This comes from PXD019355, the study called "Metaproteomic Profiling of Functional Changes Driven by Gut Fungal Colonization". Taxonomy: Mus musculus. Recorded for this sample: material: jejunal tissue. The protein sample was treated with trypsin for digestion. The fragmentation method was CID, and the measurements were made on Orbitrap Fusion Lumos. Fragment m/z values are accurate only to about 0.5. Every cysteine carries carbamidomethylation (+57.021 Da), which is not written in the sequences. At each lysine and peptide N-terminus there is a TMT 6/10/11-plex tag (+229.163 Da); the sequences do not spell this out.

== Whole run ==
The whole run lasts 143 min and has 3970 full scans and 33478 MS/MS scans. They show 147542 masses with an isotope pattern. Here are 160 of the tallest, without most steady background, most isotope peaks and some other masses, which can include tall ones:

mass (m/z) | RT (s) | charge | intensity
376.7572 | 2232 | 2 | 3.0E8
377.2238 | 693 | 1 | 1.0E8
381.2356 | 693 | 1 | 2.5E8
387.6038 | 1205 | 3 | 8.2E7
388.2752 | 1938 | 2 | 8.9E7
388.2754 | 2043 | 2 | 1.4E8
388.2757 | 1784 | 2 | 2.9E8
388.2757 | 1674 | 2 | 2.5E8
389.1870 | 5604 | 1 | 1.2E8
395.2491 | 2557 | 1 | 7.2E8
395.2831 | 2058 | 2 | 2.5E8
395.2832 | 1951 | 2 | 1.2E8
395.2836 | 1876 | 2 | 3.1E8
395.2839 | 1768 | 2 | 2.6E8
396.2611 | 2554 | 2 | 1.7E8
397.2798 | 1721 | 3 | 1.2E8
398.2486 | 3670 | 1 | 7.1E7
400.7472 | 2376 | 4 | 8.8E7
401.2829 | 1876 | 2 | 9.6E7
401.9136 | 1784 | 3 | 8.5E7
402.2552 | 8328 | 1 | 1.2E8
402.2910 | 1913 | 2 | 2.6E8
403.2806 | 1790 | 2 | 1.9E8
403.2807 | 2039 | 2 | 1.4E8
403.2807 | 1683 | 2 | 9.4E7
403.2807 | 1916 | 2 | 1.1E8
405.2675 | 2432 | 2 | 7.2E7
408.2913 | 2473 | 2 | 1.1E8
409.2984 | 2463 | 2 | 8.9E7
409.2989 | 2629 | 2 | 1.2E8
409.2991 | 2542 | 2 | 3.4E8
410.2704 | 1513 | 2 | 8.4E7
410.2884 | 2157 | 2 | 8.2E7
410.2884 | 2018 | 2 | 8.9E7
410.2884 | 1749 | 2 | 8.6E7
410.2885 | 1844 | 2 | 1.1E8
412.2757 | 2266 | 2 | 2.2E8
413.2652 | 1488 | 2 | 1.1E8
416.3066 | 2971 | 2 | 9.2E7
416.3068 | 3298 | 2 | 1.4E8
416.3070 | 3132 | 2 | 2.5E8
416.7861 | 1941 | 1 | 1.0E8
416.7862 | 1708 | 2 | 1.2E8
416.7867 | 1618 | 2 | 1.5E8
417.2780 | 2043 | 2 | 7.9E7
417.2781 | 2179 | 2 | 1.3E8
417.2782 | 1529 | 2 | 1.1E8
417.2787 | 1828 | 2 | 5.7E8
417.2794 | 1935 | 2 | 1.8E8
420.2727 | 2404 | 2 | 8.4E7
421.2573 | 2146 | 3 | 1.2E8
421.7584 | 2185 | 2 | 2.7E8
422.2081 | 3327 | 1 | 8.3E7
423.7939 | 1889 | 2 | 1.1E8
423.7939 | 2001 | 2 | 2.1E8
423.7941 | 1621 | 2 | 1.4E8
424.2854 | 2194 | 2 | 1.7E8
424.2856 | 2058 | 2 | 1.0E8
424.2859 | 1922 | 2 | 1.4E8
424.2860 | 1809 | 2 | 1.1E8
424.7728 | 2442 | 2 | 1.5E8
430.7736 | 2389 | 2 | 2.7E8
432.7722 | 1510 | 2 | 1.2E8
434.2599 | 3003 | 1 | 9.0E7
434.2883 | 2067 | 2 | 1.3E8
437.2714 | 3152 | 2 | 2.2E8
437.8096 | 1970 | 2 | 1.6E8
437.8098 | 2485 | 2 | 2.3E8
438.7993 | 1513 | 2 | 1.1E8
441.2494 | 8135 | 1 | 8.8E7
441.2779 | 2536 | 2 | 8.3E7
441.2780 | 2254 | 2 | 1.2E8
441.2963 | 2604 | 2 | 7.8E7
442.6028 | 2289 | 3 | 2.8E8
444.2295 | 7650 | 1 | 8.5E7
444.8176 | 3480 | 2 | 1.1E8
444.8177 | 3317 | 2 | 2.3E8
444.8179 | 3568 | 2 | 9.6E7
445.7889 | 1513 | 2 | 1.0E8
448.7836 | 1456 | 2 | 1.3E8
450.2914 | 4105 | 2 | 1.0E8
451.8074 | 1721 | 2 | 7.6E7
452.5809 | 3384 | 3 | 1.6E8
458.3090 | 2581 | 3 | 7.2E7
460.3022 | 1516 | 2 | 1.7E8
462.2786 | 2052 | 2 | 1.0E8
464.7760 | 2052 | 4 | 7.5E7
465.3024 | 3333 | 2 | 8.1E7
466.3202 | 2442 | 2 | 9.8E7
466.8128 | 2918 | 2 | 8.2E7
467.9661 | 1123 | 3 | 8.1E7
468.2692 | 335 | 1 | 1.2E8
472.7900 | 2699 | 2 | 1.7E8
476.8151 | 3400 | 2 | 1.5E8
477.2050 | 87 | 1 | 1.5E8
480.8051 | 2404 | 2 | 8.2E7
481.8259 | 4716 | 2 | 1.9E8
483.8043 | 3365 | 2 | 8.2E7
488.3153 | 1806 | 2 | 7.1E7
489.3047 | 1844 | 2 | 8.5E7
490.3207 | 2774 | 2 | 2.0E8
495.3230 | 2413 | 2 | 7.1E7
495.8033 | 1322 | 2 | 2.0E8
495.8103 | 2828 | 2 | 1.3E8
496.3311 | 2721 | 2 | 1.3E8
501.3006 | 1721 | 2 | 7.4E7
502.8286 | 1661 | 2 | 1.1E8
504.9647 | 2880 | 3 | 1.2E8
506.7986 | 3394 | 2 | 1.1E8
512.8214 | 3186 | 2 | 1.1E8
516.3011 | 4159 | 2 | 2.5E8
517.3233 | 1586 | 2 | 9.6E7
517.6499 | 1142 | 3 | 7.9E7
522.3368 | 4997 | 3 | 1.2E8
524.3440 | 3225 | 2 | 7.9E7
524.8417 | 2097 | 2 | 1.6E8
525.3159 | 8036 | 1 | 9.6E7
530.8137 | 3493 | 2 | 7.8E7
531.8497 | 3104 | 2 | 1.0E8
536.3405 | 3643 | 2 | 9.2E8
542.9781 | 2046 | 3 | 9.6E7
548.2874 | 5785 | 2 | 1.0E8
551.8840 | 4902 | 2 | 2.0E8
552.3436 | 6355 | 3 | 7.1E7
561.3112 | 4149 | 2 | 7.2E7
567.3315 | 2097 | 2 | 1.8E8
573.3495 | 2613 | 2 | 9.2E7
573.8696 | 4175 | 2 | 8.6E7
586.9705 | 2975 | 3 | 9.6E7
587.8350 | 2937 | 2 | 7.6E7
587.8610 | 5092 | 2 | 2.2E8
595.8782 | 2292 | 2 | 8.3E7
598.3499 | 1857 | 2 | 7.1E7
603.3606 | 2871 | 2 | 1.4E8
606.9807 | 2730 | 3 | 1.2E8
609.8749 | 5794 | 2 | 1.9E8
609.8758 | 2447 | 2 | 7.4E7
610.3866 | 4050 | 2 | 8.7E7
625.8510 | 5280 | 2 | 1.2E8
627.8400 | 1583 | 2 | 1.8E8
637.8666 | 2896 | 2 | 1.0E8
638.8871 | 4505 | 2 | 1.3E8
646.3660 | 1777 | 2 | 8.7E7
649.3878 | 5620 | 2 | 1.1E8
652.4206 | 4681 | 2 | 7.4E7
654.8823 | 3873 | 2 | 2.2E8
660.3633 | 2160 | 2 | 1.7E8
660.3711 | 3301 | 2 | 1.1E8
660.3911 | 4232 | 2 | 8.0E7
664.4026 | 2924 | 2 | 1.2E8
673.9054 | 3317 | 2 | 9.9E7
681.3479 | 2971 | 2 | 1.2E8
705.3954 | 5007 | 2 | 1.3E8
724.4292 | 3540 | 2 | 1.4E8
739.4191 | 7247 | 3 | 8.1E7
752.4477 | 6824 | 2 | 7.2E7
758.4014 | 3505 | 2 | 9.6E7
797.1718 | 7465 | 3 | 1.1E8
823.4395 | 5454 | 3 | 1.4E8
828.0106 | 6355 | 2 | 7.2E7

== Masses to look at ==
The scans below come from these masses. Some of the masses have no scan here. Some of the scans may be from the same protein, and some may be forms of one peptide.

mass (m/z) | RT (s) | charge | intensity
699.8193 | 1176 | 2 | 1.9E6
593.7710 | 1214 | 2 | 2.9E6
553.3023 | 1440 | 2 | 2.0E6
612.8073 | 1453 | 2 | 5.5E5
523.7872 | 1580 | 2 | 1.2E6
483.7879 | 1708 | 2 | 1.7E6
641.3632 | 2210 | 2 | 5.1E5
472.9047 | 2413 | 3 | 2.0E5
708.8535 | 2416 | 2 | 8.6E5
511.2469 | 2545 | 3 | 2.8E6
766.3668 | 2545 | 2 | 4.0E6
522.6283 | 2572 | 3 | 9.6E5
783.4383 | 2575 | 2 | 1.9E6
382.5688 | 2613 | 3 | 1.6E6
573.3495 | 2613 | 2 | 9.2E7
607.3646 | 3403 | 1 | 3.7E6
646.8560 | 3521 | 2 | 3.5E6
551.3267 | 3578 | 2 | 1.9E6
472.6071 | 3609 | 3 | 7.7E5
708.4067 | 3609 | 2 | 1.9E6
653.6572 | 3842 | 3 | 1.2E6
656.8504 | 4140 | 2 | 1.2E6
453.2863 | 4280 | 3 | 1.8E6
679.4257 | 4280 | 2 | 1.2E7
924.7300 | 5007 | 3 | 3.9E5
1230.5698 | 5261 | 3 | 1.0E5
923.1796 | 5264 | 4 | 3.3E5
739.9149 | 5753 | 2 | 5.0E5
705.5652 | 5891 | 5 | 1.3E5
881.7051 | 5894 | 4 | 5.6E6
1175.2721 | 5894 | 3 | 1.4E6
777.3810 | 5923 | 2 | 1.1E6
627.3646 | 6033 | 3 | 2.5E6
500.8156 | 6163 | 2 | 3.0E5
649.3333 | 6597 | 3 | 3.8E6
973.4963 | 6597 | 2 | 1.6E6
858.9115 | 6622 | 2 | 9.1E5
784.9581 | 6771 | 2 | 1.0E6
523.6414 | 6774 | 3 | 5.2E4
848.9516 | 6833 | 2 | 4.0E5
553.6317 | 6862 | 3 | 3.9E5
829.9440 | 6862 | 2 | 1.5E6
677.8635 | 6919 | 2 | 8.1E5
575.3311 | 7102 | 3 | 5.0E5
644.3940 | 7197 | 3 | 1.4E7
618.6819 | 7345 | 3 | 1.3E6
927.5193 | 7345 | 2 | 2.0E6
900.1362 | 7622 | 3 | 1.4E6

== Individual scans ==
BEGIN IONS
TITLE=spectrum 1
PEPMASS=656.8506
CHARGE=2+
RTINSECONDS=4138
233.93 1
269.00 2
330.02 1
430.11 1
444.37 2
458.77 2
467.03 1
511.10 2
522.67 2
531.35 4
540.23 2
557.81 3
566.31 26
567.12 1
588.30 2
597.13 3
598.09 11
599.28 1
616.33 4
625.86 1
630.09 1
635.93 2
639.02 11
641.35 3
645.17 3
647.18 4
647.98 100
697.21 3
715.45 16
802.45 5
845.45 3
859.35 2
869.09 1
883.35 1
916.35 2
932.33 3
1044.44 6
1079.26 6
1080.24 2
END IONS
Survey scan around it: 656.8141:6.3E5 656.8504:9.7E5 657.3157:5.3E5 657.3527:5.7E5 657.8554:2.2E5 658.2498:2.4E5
Top candidate: TVSVVSGGQSY
Posterior probability: 99%
Peaks accounted for: y2+ at 269.00 | y5+ at 511.10 | y6+ at 598.09 | b4+ at 616.33 | b5+ at 715.45 | b6+ at 802.45 | b7+ at 859.35 | b9+ at 1044.44 | precursor-H2O++ at 647.98 | y6+ isotope at 599.28

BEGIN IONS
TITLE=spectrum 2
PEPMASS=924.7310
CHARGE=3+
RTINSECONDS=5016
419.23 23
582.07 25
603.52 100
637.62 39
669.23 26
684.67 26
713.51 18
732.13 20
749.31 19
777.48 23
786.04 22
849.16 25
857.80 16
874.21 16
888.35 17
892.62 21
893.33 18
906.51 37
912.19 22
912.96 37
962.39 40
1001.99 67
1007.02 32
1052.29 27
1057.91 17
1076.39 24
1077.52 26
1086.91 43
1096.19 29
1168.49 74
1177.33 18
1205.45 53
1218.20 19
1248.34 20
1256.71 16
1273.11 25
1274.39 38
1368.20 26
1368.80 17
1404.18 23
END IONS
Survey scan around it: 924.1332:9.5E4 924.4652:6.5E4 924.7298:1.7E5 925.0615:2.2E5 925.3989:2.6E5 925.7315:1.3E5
Top candidate: LATSCSLNEYGECQCTSYGTQN
Posterior probability: 90%
Peaks accounted for: y4+ at 419.23 | y5+ at 582.07 | y6+ at 669.23 | y10+ at 1218.20 | y12+ at 1404.18 | b7+ at 962.39 | b8+ at 1076.39 | b9+ at 1205.45 | b11++ at 713.51 | b13++ at 857.80 | b15++ at 1001.99 | b16++ at 1052.29 | b17++ at 1096.19 | b18++ at 1177.33 | b20++ at 1256.71 | y8-H2O+ at 912.19 | b14-H2O++ at 912.96 | b17-H2O++ at 1086.91 | b18-H2O++ at 1168.49

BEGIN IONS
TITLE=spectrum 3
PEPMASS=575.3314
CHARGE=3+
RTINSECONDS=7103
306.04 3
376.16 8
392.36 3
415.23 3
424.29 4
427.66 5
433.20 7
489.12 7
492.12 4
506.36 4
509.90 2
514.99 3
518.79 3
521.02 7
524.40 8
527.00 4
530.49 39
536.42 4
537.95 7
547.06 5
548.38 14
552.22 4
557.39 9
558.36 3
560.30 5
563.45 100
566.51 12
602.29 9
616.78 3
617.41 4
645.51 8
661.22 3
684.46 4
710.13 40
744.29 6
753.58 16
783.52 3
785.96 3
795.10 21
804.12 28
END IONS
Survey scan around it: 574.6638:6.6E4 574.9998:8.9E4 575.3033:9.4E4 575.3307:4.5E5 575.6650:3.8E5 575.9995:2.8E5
Top candidate: LVLEVAQHLGESTV
Posterior probability: 99%
Peaks accounted for: y3+ at 306.04 | y10++ at 521.02 | b4+ at 684.46 | b5+ at 783.52 | b8++ at 560.30 | b10++ at 645.51 | b11++ at 710.13 | b12++ at 753.58 | b13++ at 804.12 | b2-H2O+ at 424.29 | b13-H2O++ at 795.10

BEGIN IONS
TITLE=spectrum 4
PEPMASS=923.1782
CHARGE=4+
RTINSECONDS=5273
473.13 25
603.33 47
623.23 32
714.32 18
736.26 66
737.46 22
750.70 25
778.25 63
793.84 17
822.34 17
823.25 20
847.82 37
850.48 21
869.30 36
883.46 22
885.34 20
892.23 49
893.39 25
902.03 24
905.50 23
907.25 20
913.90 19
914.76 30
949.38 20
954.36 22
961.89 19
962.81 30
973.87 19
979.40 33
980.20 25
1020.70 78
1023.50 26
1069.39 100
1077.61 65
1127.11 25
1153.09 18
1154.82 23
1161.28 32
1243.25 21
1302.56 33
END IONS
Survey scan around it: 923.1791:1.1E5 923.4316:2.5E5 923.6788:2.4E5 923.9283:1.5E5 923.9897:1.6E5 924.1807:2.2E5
Top candidate: LATSCSLNEYGECQCTSYGTQNTVICSK
Posterior probability: 90%
Peaks accounted for: y3+ at 623.23 | y4+ at 736.26 | y12++ at 793.84 | y18++ at 1161.28 | y19++ at 1243.25 | y4+ isotope at 737.46

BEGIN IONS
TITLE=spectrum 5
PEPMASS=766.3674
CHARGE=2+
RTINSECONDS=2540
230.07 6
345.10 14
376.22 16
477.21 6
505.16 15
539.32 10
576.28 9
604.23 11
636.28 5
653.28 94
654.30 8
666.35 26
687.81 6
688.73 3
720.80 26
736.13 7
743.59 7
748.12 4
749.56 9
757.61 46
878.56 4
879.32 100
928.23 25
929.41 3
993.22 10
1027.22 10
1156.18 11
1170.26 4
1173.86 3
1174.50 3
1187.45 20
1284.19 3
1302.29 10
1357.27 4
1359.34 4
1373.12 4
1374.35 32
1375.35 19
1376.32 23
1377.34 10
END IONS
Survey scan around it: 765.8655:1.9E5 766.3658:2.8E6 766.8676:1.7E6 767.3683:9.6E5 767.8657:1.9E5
Top candidate: DCVCDNYK
Posterior probability: 99%
Peaks accounted for: y1+ at 376.22 | y2+ at 539.32 | y3+ at 653.28 | y5+ at 928.23 | y7+ at 1187.45 | b1+ at 345.10 | b2+ at 505.16 | b3+ at 604.23 | b5+ at 879.32 | b6+ at 993.22 | y3-NH3+ at 636.28 | a2+ at 477.21 | a3+ at 576.28 | precursor-H2O++ at 757.61 | y3+ isotope at 654.30 | y5+ isotope at 929.41

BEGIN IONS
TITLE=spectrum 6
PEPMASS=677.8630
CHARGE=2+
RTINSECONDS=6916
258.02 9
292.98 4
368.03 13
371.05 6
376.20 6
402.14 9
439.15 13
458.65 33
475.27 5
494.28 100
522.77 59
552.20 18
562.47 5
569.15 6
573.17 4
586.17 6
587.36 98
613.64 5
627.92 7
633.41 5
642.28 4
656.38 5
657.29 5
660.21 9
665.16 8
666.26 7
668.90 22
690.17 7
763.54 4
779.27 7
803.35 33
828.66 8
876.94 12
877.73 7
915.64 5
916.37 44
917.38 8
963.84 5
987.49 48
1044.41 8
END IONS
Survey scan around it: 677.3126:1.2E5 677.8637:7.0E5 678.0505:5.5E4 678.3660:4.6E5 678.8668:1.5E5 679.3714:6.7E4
Top candidate: GFQQILAGEY
Posterior probability: 99%
Peaks accounted for: y3+ at 368.03 | y4+ at 439.15 | y5+ at 552.20 | y6+ at 665.16 | b4+ at 690.17 | b5+ at 803.35 | b6+ at 916.37 | b7+ at 987.49 | b8+ at 1044.41 | y2-H2O+ at 292.98 | precursor-H2O++ at 668.90 | b6+ isotope at 917.38

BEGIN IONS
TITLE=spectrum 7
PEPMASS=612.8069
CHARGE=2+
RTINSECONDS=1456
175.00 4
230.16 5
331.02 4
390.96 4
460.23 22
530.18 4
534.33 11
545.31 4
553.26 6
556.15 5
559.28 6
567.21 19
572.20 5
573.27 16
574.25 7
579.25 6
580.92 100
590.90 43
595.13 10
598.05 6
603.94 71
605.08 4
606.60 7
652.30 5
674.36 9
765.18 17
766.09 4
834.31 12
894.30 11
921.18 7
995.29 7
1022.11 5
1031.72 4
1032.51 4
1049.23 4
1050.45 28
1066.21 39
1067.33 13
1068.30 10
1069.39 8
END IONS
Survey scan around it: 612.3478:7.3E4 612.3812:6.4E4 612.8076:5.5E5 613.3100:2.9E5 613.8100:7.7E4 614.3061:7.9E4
Top candidate: TEITCSER
Posterior probability: 99%
Peaks accounted for: y1+ at 175.00 | y5+ at 652.30 | y6+ at 765.18 | y7+ at 894.30 | b1+ at 331.02 | b2+ at 460.23 | b3+ at 573.27 | b4+ at 674.36 | b5+ at 834.31 | b7+ at 1050.45 | a3+ at 545.31 | precursor-H2O++ at 603.94 | b3+ isotope at 574.25 | y6+ isotope at 766.09

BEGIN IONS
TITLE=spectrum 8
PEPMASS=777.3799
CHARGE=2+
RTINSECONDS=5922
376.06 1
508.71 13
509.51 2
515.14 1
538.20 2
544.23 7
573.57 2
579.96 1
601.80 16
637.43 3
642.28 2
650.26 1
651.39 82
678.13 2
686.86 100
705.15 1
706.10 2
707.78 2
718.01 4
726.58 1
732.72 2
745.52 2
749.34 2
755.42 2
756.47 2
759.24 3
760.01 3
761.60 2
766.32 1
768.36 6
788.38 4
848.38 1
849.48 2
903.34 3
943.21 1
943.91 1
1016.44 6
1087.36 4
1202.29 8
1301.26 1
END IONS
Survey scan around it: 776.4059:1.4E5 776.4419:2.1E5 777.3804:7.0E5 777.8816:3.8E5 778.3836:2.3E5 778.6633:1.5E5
Top candidate: TQDDVDIADVAY
Posterior probability: 99%
Peaks accounted for: y6+ at 651.39 | b5+ at 788.38 | b6+ at 903.34 | b7+ at 1016.44 | b8+ at 1087.36 | b9+ at 1202.29 | precursor-H2O++ at 768.36

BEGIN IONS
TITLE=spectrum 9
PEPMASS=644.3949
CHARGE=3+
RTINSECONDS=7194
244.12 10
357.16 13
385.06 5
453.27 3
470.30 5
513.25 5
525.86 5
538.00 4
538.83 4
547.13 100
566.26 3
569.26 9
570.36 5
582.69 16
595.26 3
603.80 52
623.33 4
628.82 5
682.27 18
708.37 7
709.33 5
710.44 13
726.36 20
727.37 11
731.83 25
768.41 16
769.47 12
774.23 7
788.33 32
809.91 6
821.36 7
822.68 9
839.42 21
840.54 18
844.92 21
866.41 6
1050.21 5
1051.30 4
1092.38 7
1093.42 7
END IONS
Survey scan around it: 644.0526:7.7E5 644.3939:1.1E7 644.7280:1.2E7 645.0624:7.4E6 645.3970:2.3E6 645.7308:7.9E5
Top candidate: unassigned

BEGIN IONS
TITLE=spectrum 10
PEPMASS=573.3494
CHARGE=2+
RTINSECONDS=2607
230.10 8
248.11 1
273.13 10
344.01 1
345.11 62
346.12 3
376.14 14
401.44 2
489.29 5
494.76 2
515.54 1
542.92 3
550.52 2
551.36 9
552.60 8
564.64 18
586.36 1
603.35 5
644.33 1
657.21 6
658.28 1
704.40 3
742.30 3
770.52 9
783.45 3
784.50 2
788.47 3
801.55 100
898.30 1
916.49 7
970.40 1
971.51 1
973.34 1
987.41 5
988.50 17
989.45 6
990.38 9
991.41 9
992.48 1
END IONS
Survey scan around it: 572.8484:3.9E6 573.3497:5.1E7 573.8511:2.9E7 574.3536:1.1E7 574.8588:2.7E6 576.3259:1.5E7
Top candidate: DSGAPIK
Posterior probability: 90%
Peaks accounted for: y1+ at 376.14 | y3+ at 586.36 | y6+ at 801.55 | b1+ at 345.11 | b5+ at 657.21 | b6+ at 770.52 | y6-H2O+ at 783.45 | a6+ at 742.30 | b5+ isotope at 658.28

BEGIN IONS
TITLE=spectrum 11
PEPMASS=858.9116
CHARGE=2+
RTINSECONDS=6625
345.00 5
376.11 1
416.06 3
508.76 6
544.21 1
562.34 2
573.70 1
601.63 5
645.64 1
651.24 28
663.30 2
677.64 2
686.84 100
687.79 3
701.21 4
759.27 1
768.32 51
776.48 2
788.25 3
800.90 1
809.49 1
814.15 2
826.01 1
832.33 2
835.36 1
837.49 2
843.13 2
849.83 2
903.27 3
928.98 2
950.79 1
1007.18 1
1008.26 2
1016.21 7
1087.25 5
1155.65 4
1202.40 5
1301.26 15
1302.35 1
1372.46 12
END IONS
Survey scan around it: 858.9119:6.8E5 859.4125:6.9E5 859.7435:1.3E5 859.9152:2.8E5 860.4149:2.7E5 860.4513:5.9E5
Compared with scan 8, this peptide measures about 163.06 Da heavier. Shared peaks include scan 8's b5+, b6+, b7+, b8+ and b9+.
Top candidate: TQDDVDIADVAYY
Posterior probability: 99%
Peaks accounted for: y2+ at 345.00 | y3+ at 416.06 | y6+ at 701.21 | b5+ at 788.25 | b6+ at 903.27 | b7+ at 1016.21 | b8+ at 1087.25 | b9+ at 1202.40 | b10+ at 1301.26 | b11+ at 1372.46 | b10+ isotope at 1302.35

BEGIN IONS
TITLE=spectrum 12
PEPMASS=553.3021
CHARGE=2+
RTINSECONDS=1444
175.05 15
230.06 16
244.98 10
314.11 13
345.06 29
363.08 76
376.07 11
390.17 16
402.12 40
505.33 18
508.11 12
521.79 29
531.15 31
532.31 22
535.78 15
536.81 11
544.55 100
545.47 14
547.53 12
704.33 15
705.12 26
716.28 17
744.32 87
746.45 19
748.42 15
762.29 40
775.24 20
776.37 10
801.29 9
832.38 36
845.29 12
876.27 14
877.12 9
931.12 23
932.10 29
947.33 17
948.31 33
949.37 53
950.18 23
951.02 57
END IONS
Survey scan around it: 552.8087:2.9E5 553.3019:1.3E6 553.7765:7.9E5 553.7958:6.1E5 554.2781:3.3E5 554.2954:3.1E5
Top candidate: CVNTAGVR
Posterior probability: 95%
Peaks accounted for: y1+ at 175.05 | y4+ at 402.12 | y7+ at 716.28 | b1+ at 390.17 | b4+ at 704.33 | b5+ at 775.24 | b6+ at 832.38 | y3-NH3+ at 314.11 | precursor-H2O++ at 544.55 | b5+ isotope at 776.37

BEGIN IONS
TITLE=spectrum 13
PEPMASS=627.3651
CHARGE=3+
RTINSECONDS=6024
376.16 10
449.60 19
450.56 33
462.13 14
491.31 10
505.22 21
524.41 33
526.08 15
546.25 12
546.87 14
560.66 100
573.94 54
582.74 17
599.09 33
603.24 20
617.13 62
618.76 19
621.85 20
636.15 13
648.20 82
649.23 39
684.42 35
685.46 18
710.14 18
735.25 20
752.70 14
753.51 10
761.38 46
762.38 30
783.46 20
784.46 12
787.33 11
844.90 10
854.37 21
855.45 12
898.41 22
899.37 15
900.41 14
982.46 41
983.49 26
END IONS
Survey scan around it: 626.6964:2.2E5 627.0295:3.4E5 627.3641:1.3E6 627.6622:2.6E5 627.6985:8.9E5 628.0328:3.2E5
Relative to scan 3, this peptide measures about 156.10 Da heavier. Shared peaks include that scan's b4+, b5+, b8++ and b11++. Shifted by that mass, divided by the ion's charge: that scan's y3+ to 462.13 (y4+ here), y10++ to 599.09 (y11++ here).
Top candidate: LVLEVAQHLGESTVR
Posterior probability: 99%
Peaks accounted for: y4+ at 462.13 | y6+ at 648.20 | y7+ at 761.38 | y8+ at 898.41 | y8++ at 449.60 | y11++ at 599.09 | b4+ at 684.42 | b5+ at 783.46 | b6+ at 854.37 | b7+ at 982.46 | b8++ at 560.66 | b9++ at 617.13 | b11++ at 710.14 | y6+ isotope at 649.23 | b4+ isotope at 685.46 | b5+ isotope at 784.46 | b6+ isotope at 855.45 | y8+ isotope at 899.37 | b7+ isotope at 983.49

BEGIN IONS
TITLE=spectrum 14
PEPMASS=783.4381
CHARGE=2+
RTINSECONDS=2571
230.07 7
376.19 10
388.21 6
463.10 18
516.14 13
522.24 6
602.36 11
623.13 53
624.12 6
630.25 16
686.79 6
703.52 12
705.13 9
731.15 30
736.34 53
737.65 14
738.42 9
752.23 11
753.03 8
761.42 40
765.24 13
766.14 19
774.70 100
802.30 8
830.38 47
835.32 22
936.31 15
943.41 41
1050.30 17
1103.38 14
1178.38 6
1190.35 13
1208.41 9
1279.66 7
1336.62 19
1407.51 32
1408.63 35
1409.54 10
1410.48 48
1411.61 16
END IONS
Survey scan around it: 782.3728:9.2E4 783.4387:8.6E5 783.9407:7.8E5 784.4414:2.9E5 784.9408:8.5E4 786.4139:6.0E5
Top candidate: GTQNTVICSK
Posterior probability: 99%
Peaks accounted for: y1+ at 376.19 | y2+ at 463.10 | y3+ at 623.13 | y4+ at 736.34 | y5+ at 835.32 | y6+ at 936.31 | y7+ at 1050.30 | y8+ at 1178.38 | y9+ at 1279.66 | b2+ at 388.21 | b3+ at 516.14 | b4+ at 630.25 | b5+ at 731.15 | b6+ at 830.38 | b7+ at 943.41 | b8+ at 1103.38 | b9+ at 1190.35 | a6+ at 802.30 | y3+ isotope at 624.12

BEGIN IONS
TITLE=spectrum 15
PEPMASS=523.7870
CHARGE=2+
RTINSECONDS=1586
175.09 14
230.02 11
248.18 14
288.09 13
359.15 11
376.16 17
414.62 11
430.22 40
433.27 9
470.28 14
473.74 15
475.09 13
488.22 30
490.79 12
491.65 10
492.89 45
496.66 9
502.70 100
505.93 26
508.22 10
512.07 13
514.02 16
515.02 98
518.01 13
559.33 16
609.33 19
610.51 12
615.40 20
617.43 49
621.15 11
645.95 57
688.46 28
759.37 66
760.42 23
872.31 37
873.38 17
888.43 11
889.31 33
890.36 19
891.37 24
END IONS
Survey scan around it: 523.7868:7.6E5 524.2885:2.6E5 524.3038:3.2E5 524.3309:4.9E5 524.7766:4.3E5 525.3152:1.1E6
Top candidate: EEEAALR
Posterior probability: 90%
Alternatives: EAEEALR (confidence 10%)
More than one peptide fits the precursor and some of the fragments.
Peaks accounted for, assuming the first: y1+ at 175.09 | y2+ at 288.09 | y4+ at 430.22 | y5+ at 559.33 | b2+ at 488.22 | b3+ at 617.43 | b5+ at 759.37 | b6+ at 872.31 | b2-H2O+ at 470.28 | y3+ or b1+ at 359.15 | y6+ or b4+ at 688.46 | precursor-H2O++ at 515.02 | b5+ isotope at 760.42 | b6+ isotope at 873.38

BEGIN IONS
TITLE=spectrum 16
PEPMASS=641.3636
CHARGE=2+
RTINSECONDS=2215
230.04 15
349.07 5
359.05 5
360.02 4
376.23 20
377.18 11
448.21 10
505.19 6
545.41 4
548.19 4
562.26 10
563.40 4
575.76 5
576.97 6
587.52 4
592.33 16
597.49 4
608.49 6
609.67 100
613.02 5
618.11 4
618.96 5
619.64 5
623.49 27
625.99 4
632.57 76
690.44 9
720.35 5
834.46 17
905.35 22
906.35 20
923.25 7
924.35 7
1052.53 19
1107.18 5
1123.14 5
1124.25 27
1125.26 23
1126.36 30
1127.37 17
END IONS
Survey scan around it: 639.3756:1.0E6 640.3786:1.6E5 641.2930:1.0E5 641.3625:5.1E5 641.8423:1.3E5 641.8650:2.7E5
Top candidate: FANQSEK
Posterior probability: 99%
Peaks accounted for: y1+ at 376.23 | y2+ at 505.19 | y3+ at 592.33 | y4+ at 720.35 | y5+ at 834.46 | y6+ at 905.35 | b1+ at 377.18 | b2+ at 448.21 | b3+ at 562.26 | b4+ at 690.44 | a1+ at 349.07 | precursor-H2O++ at 632.57 | b3+ isotope at 563.40

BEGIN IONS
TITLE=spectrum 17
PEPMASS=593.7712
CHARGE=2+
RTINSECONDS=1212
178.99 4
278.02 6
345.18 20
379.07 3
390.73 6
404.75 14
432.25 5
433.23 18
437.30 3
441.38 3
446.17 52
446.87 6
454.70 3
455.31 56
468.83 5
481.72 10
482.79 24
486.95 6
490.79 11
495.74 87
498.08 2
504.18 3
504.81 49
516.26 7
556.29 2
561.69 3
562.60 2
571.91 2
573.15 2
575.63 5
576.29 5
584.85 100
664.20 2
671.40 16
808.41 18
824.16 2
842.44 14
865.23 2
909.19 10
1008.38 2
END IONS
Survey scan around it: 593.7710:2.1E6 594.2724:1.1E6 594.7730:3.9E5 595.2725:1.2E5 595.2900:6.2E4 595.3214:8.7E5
Top candidate: DPNDHTVC
Posterior probability: 99%
Peaks accounted for: y1+ at 178.99 | y2+ at 278.02 | y3+ at 379.07 | y4+ at 516.26 | y7+ at 842.44 | b1+ at 345.18 | b3+ at 556.29 | b4+ at 671.40 | b5+ at 808.41 | b5++ at 404.75 | b6+ at 909.19 | b6++ at 455.31 | b7+ at 1008.38 | b7++ at 504.81 | y4-H2O+ at 498.08 | precursor-H2O++ at 584.85

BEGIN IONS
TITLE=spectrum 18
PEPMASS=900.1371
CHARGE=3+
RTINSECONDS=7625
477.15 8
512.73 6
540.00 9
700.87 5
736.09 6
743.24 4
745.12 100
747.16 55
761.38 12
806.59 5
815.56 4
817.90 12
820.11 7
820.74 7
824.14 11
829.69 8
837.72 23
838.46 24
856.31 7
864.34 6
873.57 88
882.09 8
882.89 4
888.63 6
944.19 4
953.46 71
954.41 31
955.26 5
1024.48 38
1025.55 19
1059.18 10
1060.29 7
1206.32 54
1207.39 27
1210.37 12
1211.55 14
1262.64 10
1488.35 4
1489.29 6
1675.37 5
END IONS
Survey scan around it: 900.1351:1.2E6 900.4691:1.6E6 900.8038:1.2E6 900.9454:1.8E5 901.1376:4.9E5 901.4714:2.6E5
Top candidate: NTGQQWDFPNAWAPLQDLVIR
Posterior probability: 90%
Peaks accounted for: y6+ at 743.24 | y7+ at 856.31 | y8+ at 953.46 | y8++ at 477.15 | y9+ at 1024.48 | y9++ at 512.73 | y10+ at 1210.37 | y13++ at 747.16 | y14++ at 820.74 | b6+ at 944.19 | b7+ at 1059.18 | b11+ at 1488.35 | b11++ at 745.12 | b12++ at 837.72 | b13++ at 873.57 | b20++ at 1262.64 | b13-H2O++ at 864.34 | b8+ or b19++ at 1206.32 | y8+ isotope at 954.41 | y9+ isotope at 1025.55 | b7+ isotope at 1060.29

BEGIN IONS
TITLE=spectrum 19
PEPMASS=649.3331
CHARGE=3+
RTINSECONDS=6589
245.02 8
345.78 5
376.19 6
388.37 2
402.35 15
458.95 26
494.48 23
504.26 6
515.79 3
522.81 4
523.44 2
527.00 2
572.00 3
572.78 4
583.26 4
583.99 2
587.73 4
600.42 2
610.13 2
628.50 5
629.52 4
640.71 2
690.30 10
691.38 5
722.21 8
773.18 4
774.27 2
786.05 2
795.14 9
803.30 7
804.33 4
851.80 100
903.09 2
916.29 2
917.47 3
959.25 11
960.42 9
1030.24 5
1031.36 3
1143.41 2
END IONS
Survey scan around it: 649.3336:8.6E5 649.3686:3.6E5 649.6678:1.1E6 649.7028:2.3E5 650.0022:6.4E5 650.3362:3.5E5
Compared with scan 6, the neutral mass is about 591.27 Da heavier. Recurring here: scan 6's b4+, b5+ and b6+. Shifted by that mass: that scan's y3+ to 959.25 (y8+ here), y4+ to 1030.24 (y9+ here), y5+ to 1143.41 (y10+ here).
Top candidate: GFQQILAGEYDHLPE
Posterior probability: 99%
Peaks accounted for: y2+ at 245.02 | y5+ at 610.13 | y6+ at 773.18 | y8+ at 959.25 | y9+ at 1030.24 | y9++ at 515.79 | y10+ at 1143.41 | b4+ at 690.30 | b5+ at 803.30 | b5++ at 402.35 | b6+ at 916.29 | b6++ at 458.95 | b7++ at 494.48 | b8++ at 522.81 | b12++ at 795.14 | b13++ at 851.80 | b4+ isotope at 691.38 | y6+ isotope at 774.27 | b5+ isotope at 804.33 | y9+ isotope at 1031.36

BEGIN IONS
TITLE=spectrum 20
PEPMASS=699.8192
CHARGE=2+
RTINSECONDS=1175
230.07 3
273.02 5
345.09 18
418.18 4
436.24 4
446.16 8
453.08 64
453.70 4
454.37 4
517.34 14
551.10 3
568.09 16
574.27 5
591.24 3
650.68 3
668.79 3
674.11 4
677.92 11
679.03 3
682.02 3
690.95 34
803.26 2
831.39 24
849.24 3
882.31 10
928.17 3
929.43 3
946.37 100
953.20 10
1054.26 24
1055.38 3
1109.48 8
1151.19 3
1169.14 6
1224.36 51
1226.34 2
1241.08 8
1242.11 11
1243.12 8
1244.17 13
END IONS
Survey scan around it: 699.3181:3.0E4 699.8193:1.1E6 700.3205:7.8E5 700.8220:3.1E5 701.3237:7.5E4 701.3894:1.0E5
Top candidate: DTAGQEDYDR
Posterior probability: 99%
Peaks accounted for: y3+ at 453.08 | y4+ at 568.09 | y7+ at 882.31 | y8+ at 953.20 | y9+ at 1054.26 | b1+ at 345.09 | b2+ at 446.16 | b3+ at 517.34 | b4+ at 574.27 | b6+ at 831.39 | b7+ at 946.37 | b8+ at 1109.48 | b9+ at 1224.36 | y2-NH3+ at 273.02 | y3-NH3+ at 436.24 | y4-NH3+ at 551.10 | b7-H2O+ at 928.17 | b7-NH3+ at 929.43 | a2+ at 418.18 | a6+ at 803.26 | precursor-H2O++ at 690.95 | y9+ isotope at 1055.38

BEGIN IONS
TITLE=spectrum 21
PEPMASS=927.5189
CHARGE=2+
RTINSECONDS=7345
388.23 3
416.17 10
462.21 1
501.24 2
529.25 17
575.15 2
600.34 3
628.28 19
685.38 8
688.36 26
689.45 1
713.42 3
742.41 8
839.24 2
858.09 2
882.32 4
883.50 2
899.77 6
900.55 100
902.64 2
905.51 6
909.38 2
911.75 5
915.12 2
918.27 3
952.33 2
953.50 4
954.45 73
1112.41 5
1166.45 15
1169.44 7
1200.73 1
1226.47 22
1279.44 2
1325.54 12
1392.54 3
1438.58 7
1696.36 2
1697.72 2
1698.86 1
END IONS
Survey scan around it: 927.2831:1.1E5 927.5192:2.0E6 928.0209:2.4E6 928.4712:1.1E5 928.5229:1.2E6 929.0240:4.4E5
Top candidate: WLVGGPDPDLLSSIR
Posterior probability: 99%
Peaks accounted for: y4+ at 462.21 | y5+ at 575.15 | y6+ at 688.36 | y8+ at 900.55 | y10+ at 1112.41 | y11+ at 1169.44 | y12+ at 1226.47 | y13+ at 1325.54 | y14+ at 1438.58 | b1+ at 416.17 | b2+ at 529.25 | b3+ at 628.28 | b4+ at 685.38 | b5+ at 742.41 | b6+ at 839.24 | b7+ at 954.45 | b9+ at 1166.45 | b10+ at 1279.44 | b11+ at 1392.54 | y8-H2O+ at 882.32 | a1+ at 388.23 | a2+ at 501.24 | a3+ at 600.34 | precursor-H2O++ at 918.27 | y6+ isotope at 689.45

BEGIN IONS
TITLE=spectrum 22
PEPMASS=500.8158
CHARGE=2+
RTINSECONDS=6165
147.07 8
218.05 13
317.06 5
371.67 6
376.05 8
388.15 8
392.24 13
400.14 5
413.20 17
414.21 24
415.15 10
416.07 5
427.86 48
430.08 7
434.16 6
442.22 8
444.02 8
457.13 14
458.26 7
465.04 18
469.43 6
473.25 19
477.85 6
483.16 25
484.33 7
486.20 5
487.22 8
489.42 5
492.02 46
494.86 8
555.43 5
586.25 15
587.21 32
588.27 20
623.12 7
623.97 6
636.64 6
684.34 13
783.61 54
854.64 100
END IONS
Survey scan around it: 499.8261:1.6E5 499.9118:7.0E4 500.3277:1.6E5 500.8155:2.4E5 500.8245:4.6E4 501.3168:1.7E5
Compared with scan 13, the neutral mass is about 879.46 Da lighter. The peaks in common include scan 13's b4+, b5+ and b6+.
Top candidate: LVLEVAQ
Posterior probability: 98%
Peaks accounted for: y1+ at 147.07 | y2+ at 218.05 | y3+ at 317.06 | b2+ at 442.22 | b3+ at 555.43 | b4+ at 684.34 | b5+ at 783.61 | b6+ at 854.64 | a2+ at 414.21 | precursor-H2O++ at 492.02

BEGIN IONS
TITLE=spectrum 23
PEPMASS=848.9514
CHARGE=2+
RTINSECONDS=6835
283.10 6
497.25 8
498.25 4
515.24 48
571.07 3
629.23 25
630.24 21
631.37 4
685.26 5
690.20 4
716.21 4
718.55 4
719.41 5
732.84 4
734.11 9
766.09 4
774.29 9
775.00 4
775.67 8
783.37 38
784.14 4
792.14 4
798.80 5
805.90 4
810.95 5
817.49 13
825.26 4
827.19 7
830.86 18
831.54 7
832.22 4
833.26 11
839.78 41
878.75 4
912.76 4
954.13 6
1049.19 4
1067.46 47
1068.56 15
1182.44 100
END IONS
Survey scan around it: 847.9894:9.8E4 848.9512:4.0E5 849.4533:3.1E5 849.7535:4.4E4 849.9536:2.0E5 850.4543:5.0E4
Top candidate: VNGEPLDLDPGQTL
Posterior probability: 90%
Peaks accounted for: y5+ at 515.24 | b4+ at 629.23 | b8+ at 1067.46 | b9+ at 1182.44 | y5-H2O+ at 497.25 | precursor-H2O++ at 839.78

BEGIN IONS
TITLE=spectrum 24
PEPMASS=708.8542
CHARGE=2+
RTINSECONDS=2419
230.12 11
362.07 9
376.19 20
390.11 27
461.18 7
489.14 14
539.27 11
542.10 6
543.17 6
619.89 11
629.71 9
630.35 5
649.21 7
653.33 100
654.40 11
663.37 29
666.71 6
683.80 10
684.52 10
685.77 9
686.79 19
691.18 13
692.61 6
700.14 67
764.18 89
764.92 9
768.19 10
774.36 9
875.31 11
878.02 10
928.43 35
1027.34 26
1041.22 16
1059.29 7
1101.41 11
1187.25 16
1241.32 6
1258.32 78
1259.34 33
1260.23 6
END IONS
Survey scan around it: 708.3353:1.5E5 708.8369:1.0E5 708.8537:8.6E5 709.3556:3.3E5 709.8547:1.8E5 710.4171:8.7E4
Relative to scan 5, the neutral mass is about 115.03 Da lighter. Shared peaks include scan 5's y1+, y2+, y3+ and y5+. Moved by the same mass: scan 5's b2+ to 390.11 (b1+ here), b3+ to 489.14 (b2+ here), b5+ to 764.18 (b4+ here), b6+ to 878.02 (b5+ here).
Top candidate: CVCDNYK
Posterior probability: 99%
Peaks accounted for: y1+ at 376.19 | y2+ at 539.27 | y3+ at 653.33 | y4+ at 768.19 | y5+ at 928.43 | y6+ at 1027.34 | b1+ at 390.11 | b2+ at 489.14 | b3+ at 649.21 | b4+ at 764.18 | b5+ at 878.02 | b6+ at 1041.22 | a1+ at 362.07 | a2+ at 461.18 | precursor-H2O++ at 700.14 | y3+ isotope at 654.40

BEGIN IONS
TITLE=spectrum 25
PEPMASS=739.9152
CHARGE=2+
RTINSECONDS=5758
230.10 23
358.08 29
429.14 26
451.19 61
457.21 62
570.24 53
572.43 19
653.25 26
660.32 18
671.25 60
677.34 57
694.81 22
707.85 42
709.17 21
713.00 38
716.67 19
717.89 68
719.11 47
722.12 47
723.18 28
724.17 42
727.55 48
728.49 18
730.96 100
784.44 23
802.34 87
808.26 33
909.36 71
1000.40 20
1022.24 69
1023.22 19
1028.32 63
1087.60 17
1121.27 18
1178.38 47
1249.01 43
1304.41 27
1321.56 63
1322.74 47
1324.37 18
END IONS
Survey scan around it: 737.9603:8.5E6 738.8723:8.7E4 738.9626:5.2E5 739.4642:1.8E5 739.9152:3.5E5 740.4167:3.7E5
Top candidate: AGVLTMPEYLR
Posterior probability: 99%
Peaks accounted for: y3+ at 451.19 | y5+ at 677.34 | y6+ at 808.26 | y7+ at 909.36 | y8+ at 1022.24 | y10+ at 1178.38 | b2+ at 358.08 | b3+ at 457.21 | b4+ at 570.24 | b5+ at 671.25 | b6+ at 802.34 | b8+ at 1028.32 | b5-H2O+ at 653.25 | b6-H2O+ at 784.44 | a3+ at 429.14 | a8+ at 1000.40 | precursor-H2O++ at 730.96 | y8+ isotope at 1023.22

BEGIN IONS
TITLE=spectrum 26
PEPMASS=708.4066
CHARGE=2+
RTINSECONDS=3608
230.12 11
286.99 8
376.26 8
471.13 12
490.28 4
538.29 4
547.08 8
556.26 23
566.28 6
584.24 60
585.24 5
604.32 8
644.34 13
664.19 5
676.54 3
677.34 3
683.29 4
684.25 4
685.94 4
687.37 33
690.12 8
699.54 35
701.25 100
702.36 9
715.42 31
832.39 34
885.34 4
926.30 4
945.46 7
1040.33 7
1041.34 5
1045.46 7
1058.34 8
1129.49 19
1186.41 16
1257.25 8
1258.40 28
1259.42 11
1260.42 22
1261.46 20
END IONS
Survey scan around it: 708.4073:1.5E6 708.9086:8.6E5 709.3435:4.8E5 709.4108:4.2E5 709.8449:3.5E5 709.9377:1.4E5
Top candidate: GPSLMPGGNK
Posterior probability: 99%
Peaks accounted for: y1+ at 376.26 | y2+ at 490.28 | y3+ at 547.08 | y4+ at 604.32 | y5+ at 701.25 | y6+ at 832.39 | y7+ at 945.46 | y9+ at 1129.49 | b1+ at 286.99 | b3+ at 471.13 | b4+ at 584.24 | b5+ at 715.42 | b8+ at 926.30 | b9+ at 1040.33 | y5-H2O+ at 683.29 | b4-H2O+ at 566.28 | a4+ at 556.26 | precursor-H2O++ at 699.54 | b4+ isotope at 585.24 | y5+ isotope at 702.36 | b9+ isotope at 1041.34

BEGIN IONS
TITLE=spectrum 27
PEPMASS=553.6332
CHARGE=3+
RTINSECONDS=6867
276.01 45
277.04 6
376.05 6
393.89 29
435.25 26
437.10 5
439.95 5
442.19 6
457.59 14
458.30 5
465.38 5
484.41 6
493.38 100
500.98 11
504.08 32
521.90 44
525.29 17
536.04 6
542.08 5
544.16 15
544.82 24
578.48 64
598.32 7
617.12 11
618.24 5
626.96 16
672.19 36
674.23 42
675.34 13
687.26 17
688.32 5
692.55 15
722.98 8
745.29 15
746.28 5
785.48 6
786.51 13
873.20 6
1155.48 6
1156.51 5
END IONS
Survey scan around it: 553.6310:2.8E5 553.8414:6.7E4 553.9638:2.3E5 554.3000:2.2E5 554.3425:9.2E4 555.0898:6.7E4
Top candidate: VISTGVQAGIPMPC
Posterior probability: 99%
Peaks accounted for: y2+ at 276.01 | y4+ at 504.08 | y5+ at 617.12 | y6+ at 674.23 | y7+ at 745.29 | y8+ at 873.20 | b2+ at 442.19 | b5+ at 687.26 | b6+ at 786.51 | b6++ at 393.89 | b7++ at 457.59 | b8++ at 493.38 | b9++ at 521.90 | b10+ at 1155.48 | b10++ at 578.48 | b11++ at 626.96 | b12++ at 692.55 | b8-H2O++ at 484.41 | y5+ isotope at 618.24 | y6+ isotope at 675.34 | b5+ isotope at 688.32 | y7+ isotope at 746.28 | b10+ isotope at 1156.51

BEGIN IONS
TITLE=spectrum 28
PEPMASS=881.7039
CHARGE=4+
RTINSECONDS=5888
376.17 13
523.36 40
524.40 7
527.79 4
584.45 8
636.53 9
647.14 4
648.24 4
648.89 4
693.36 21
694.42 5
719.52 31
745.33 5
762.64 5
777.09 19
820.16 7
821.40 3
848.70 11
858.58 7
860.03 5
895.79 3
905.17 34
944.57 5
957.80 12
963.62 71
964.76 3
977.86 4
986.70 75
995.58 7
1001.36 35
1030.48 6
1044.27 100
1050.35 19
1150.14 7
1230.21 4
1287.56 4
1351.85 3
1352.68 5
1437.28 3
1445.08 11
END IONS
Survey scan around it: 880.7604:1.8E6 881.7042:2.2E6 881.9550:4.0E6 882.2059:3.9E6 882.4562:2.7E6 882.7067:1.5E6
Top candidate: IKPEGAIQNNDGLYDPDCDEQGLFK
Posterior probability: 99%
Peaks accounted for: y1+ at 376.17 | y2+ at 523.36 | y3+ at 636.53 | y4+ at 693.36 | y10++ at 719.52 | y11++ at 777.09 | y12++ at 858.58 | y15++ at 1001.36 | b6++ at 527.79 | b7++ at 584.45 | b10++ at 762.64 | b11++ at 820.16 | b12++ at 848.70 | b13++ at 905.17 | b14++ at 986.70 | b15++ at 1044.27 | b17++ at 1150.14 | b18++ at 1230.21 | b19++ at 1287.56 | b22++ at 1445.08 | y2+ isotope at 524.40 | y4+ isotope at 694.42

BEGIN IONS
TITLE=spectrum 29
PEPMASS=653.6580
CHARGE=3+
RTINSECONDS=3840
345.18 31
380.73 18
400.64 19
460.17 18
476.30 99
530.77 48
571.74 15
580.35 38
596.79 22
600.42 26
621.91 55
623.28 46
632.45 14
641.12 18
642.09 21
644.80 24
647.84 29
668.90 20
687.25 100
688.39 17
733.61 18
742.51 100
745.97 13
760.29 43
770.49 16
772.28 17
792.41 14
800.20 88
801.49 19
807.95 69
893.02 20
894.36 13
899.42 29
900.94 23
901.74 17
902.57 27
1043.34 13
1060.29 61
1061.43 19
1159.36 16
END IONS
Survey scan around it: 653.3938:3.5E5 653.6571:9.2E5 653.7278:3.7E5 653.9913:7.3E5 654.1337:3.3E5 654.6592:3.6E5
Top candidate: MDPNIVGNEHYDVAR
Posterior probability: 99%
Peaks accounted for: y3+ at 345.18 | y4+ at 460.17 | y5+ at 623.28 | y6+ at 760.29 | y6++ at 380.73 | y9+ at 1060.29 | y9++ at 530.77 | y10+ at 1159.36 | y10++ at 580.35 | y13++ at 742.51 | y14++ at 800.20 | b2+ at 476.30 | b4+ at 687.25 | b6+ at 899.42 | b9++ at 600.42 | b10++ at 668.90 | b12++ at 807.95 | b14++ at 893.02 | y9-NH3+ at 1043.34 | precursor-H2O+++ at 647.84 | b4+ isotope at 688.39 | y9+ isotope at 1061.43

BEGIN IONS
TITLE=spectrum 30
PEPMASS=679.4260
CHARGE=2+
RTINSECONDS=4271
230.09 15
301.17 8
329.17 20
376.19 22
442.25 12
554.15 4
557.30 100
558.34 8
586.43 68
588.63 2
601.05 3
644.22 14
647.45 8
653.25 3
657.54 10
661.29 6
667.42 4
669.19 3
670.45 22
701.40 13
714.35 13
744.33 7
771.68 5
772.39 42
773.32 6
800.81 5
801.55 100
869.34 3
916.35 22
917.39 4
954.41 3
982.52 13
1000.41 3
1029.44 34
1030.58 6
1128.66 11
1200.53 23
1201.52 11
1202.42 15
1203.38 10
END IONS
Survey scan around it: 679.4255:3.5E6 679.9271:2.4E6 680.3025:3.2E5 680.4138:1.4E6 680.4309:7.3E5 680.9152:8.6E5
Relative to scan 10, the neutral mass is about 212.15 Da heavier. The peaks in common include that scan's y1+, y3+ and y6+. Shifted by that mass: scan 10's b1+ to 557.30 (b3+ here), b5+ to 869.34 (b7+ here), b6+ to 982.52 (b8+ here).
Top candidate: VLDSGAPIK
Posterior probability: 99%
Peaks accounted for: y1+ at 376.19 | y3+ at 586.43 | y4+ at 657.54 | y5+ at 714.35 | y6+ at 801.55 | y7+ at 916.35 | y8+ at 1029.44 | b1+ at 329.17 | b2+ at 442.25 | b3+ at 557.30 | b4+ at 644.22 | b5+ at 701.40 | b6+ at 772.39 | b7+ at 869.34 | b8+ at 982.52 | a1+ at 301.17 | a6+ at 744.33 | a8+ at 954.41 | precursor-H2O++ at 670.45 | b3+ isotope at 558.34 | b6+ isotope at 773.32 | y7+ isotope at 917.39 | y8+ isotope at 1030.58

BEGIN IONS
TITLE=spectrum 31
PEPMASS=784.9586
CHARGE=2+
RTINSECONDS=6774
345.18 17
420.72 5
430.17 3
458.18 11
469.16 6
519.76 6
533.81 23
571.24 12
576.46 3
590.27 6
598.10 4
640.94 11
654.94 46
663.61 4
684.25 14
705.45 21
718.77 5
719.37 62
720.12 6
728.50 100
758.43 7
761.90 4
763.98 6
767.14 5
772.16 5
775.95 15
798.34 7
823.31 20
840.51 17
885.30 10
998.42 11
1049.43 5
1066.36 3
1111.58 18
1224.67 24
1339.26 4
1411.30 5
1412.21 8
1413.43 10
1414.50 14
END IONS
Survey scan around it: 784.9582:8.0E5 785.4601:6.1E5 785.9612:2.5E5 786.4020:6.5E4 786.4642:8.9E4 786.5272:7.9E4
Top candidate: DILLRPELEEL
Posterior probability: 99%
Peaks accounted for: y7+ at 885.30 | y8+ at 998.42 | y9+ at 1111.58 | y10+ at 1224.67 | b1+ at 345.18 | b2+ at 458.18 | b3+ at 571.24 | b4+ at 684.25 | b5+ at 840.51 | b5++ at 420.72 | b6++ at 469.16 | b7++ at 533.81 | b8++ at 590.27 | b9++ at 654.94 | b10++ at 719.37 | b7-NH3+ at 1049.43 | a2+ at 430.17 | precursor-H2O++ at 775.95

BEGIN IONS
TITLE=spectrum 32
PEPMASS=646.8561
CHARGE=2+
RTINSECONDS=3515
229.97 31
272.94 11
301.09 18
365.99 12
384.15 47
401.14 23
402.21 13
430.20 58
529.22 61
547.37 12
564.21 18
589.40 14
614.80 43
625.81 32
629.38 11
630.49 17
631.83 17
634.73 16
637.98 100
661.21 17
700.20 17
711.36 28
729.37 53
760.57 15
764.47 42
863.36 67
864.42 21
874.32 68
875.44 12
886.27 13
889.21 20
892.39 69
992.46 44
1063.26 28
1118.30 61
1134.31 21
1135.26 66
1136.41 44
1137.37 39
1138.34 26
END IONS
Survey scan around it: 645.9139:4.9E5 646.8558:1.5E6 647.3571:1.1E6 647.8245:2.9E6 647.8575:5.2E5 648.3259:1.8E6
Top candidate: AEVLSYPER
Posterior probability: 99%
Peaks accounted for: y3+ at 401.14 | y4+ at 564.21 | y6+ at 764.47 | y7+ at 863.36 | y8+ at 992.46 | b1+ at 301.09 | b2+ at 430.20 | b3+ at 529.22 | b5+ at 729.37 | b6+ at 892.39 | y3-NH3+ at 384.15 | b5-H2O+ at 711.36 | precursor-H2O++ at 637.98 | y7+ isotope at 864.42

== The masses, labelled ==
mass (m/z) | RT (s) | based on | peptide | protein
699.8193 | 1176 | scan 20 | DTAGQEDYDR | Cdc42 (or a close relative)
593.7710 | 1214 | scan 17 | DPNDHTVC | Cyb5r3
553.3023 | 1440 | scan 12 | CVNTAGVR | Epcam
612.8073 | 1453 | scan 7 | TEITCSER | Epcam
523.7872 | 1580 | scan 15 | EEEAALR | Slc5a4b
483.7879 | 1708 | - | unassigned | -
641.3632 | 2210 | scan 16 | FANQSEK | Cyb5r3
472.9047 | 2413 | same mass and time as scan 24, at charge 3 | CVCDNYK | Epcam
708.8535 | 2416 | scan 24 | CVCDNYK | Epcam
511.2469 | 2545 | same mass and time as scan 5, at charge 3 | DCVCDNYK | Epcam
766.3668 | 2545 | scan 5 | DCVCDNYK | Epcam
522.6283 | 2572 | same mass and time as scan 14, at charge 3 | GTQNTVICSK | Epcam
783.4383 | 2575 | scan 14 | GTQNTVICSK | Epcam
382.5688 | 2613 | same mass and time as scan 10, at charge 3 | DSGAPIK | Atp5f1b
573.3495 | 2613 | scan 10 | DSGAPIK | Atp5f1b
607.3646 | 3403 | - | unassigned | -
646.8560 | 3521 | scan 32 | AEVLSYPER | Treh
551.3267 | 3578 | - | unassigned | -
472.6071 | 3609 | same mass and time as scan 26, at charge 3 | GPSLMPGGNK | Pgd
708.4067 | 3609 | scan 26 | GPSLMPGGNK | Pgd
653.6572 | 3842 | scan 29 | MDPNIVGNEHYDVAR | Atp5f1b
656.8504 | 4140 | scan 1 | TVSVVSGGQSY | Treh
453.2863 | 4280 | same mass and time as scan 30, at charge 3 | VLDSGAPIK | Atp5f1b
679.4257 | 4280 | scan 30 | VLDSGAPIK | Atp5f1b
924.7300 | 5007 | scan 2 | LATSCSLNEYGECQCTSYGTQN | Epcam
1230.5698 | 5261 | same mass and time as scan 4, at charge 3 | LATSCSLNEYGECQCTSYGTQNTVICSK | Epcam
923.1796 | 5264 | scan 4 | LATSCSLNEYGECQCTSYGTQNTVICSK | Epcam
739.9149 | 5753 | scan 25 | AGVLTMPEYLR | Slc5a4b
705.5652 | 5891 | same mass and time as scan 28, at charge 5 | IKPEGAIQNNDGLYDPDCDEQGLFK | Epcam
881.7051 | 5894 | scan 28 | IKPEGAIQNNDGLYDPDCDEQGLFK | Epcam
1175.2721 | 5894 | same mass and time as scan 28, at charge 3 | IKPEGAIQNNDGLYDPDCDEQGLFK | Epcam
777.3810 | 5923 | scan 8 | TQDDVDIADVAY | Epcam
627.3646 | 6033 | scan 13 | LVLEVAQHLGESTVR | Atp5f1b
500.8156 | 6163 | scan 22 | LVLEVAQ | Atp5f1b
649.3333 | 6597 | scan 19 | GFQQILAGEYDHLPE | Atp5f1b
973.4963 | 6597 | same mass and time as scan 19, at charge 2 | GFQQILAGEYDHLPE | Atp5f1b
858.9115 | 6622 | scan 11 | TQDDVDIADVAYY | Epcam
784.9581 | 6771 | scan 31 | DILLRPELEEL | Cyb5r3
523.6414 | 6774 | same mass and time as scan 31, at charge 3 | DILLRPELEEL | Cyb5r3
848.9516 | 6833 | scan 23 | VNGEPLDLDPGQTL | Epcam
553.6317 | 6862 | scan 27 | VISTGVQAGIPMPC | Pgd
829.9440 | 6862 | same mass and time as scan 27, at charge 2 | VISTGVQAGIPMPC | Pgd
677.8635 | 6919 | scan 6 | GFQQILAGEY | Atp5f1b
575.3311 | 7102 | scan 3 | LVLEVAQHLGESTV | Atp5f1b
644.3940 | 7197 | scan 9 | unassigned | -
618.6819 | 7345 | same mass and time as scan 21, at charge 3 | WLVGGPDPDLLSSIR | Treh
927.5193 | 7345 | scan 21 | WLVGGPDPDLLSSIR | Treh
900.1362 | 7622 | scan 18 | NTGQQWDFPNAWAPLQDLVIR | Treh

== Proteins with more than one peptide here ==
- Scans 1, 18, 21 and 32: 4 peptides of Trehalase (Treh, Q9JLT2). These scans cover residues 141-149, 260-270, 323-337 and 454-474 of its 576 residues.
- Scans 2, 4, 5, 7, 8, 11, 12, 14, 23, 24 and 28: 11 peptides of Epithelial cell adhesion molecule (Epcam, Q99JW5). These scans cover residues 26-61, 82-106, 118-125, 131-138, 203-215 and 236-249 of its 315 residues.
- Scans 3, 6, 10, 13, 19, 22, 29 and 30: 8 peptides of ATP synthase F(1) complex catalytic subunit beta, mitochondrial (Atp5f1b, P56480). These scans cover residues 95-109, 125-133, 408-422 and 490-504 of its 529 residues.
- Scans 15 and 25: 2 peptides of Solute carrier family 5 member 4B (Slc5a4b, Q91ZP4). These scans cover residues 123-133 and 619-625 of its 660 residues.
- Scans 16, 17 and 31: 3 peptides of NADH-cytochrome b5 reductase 3 (Cyb5r3, Q9DCN2). These scans cover residues 197-204 and 208-225 of its 301 residues.
- Scans 26 and 27: 2 peptides of 6-phosphogluconate dehydrogenase, decarboxylating (Pgd, Q9DCD0). These scans cover residues 138-147 and 409-422 of its 483 residues.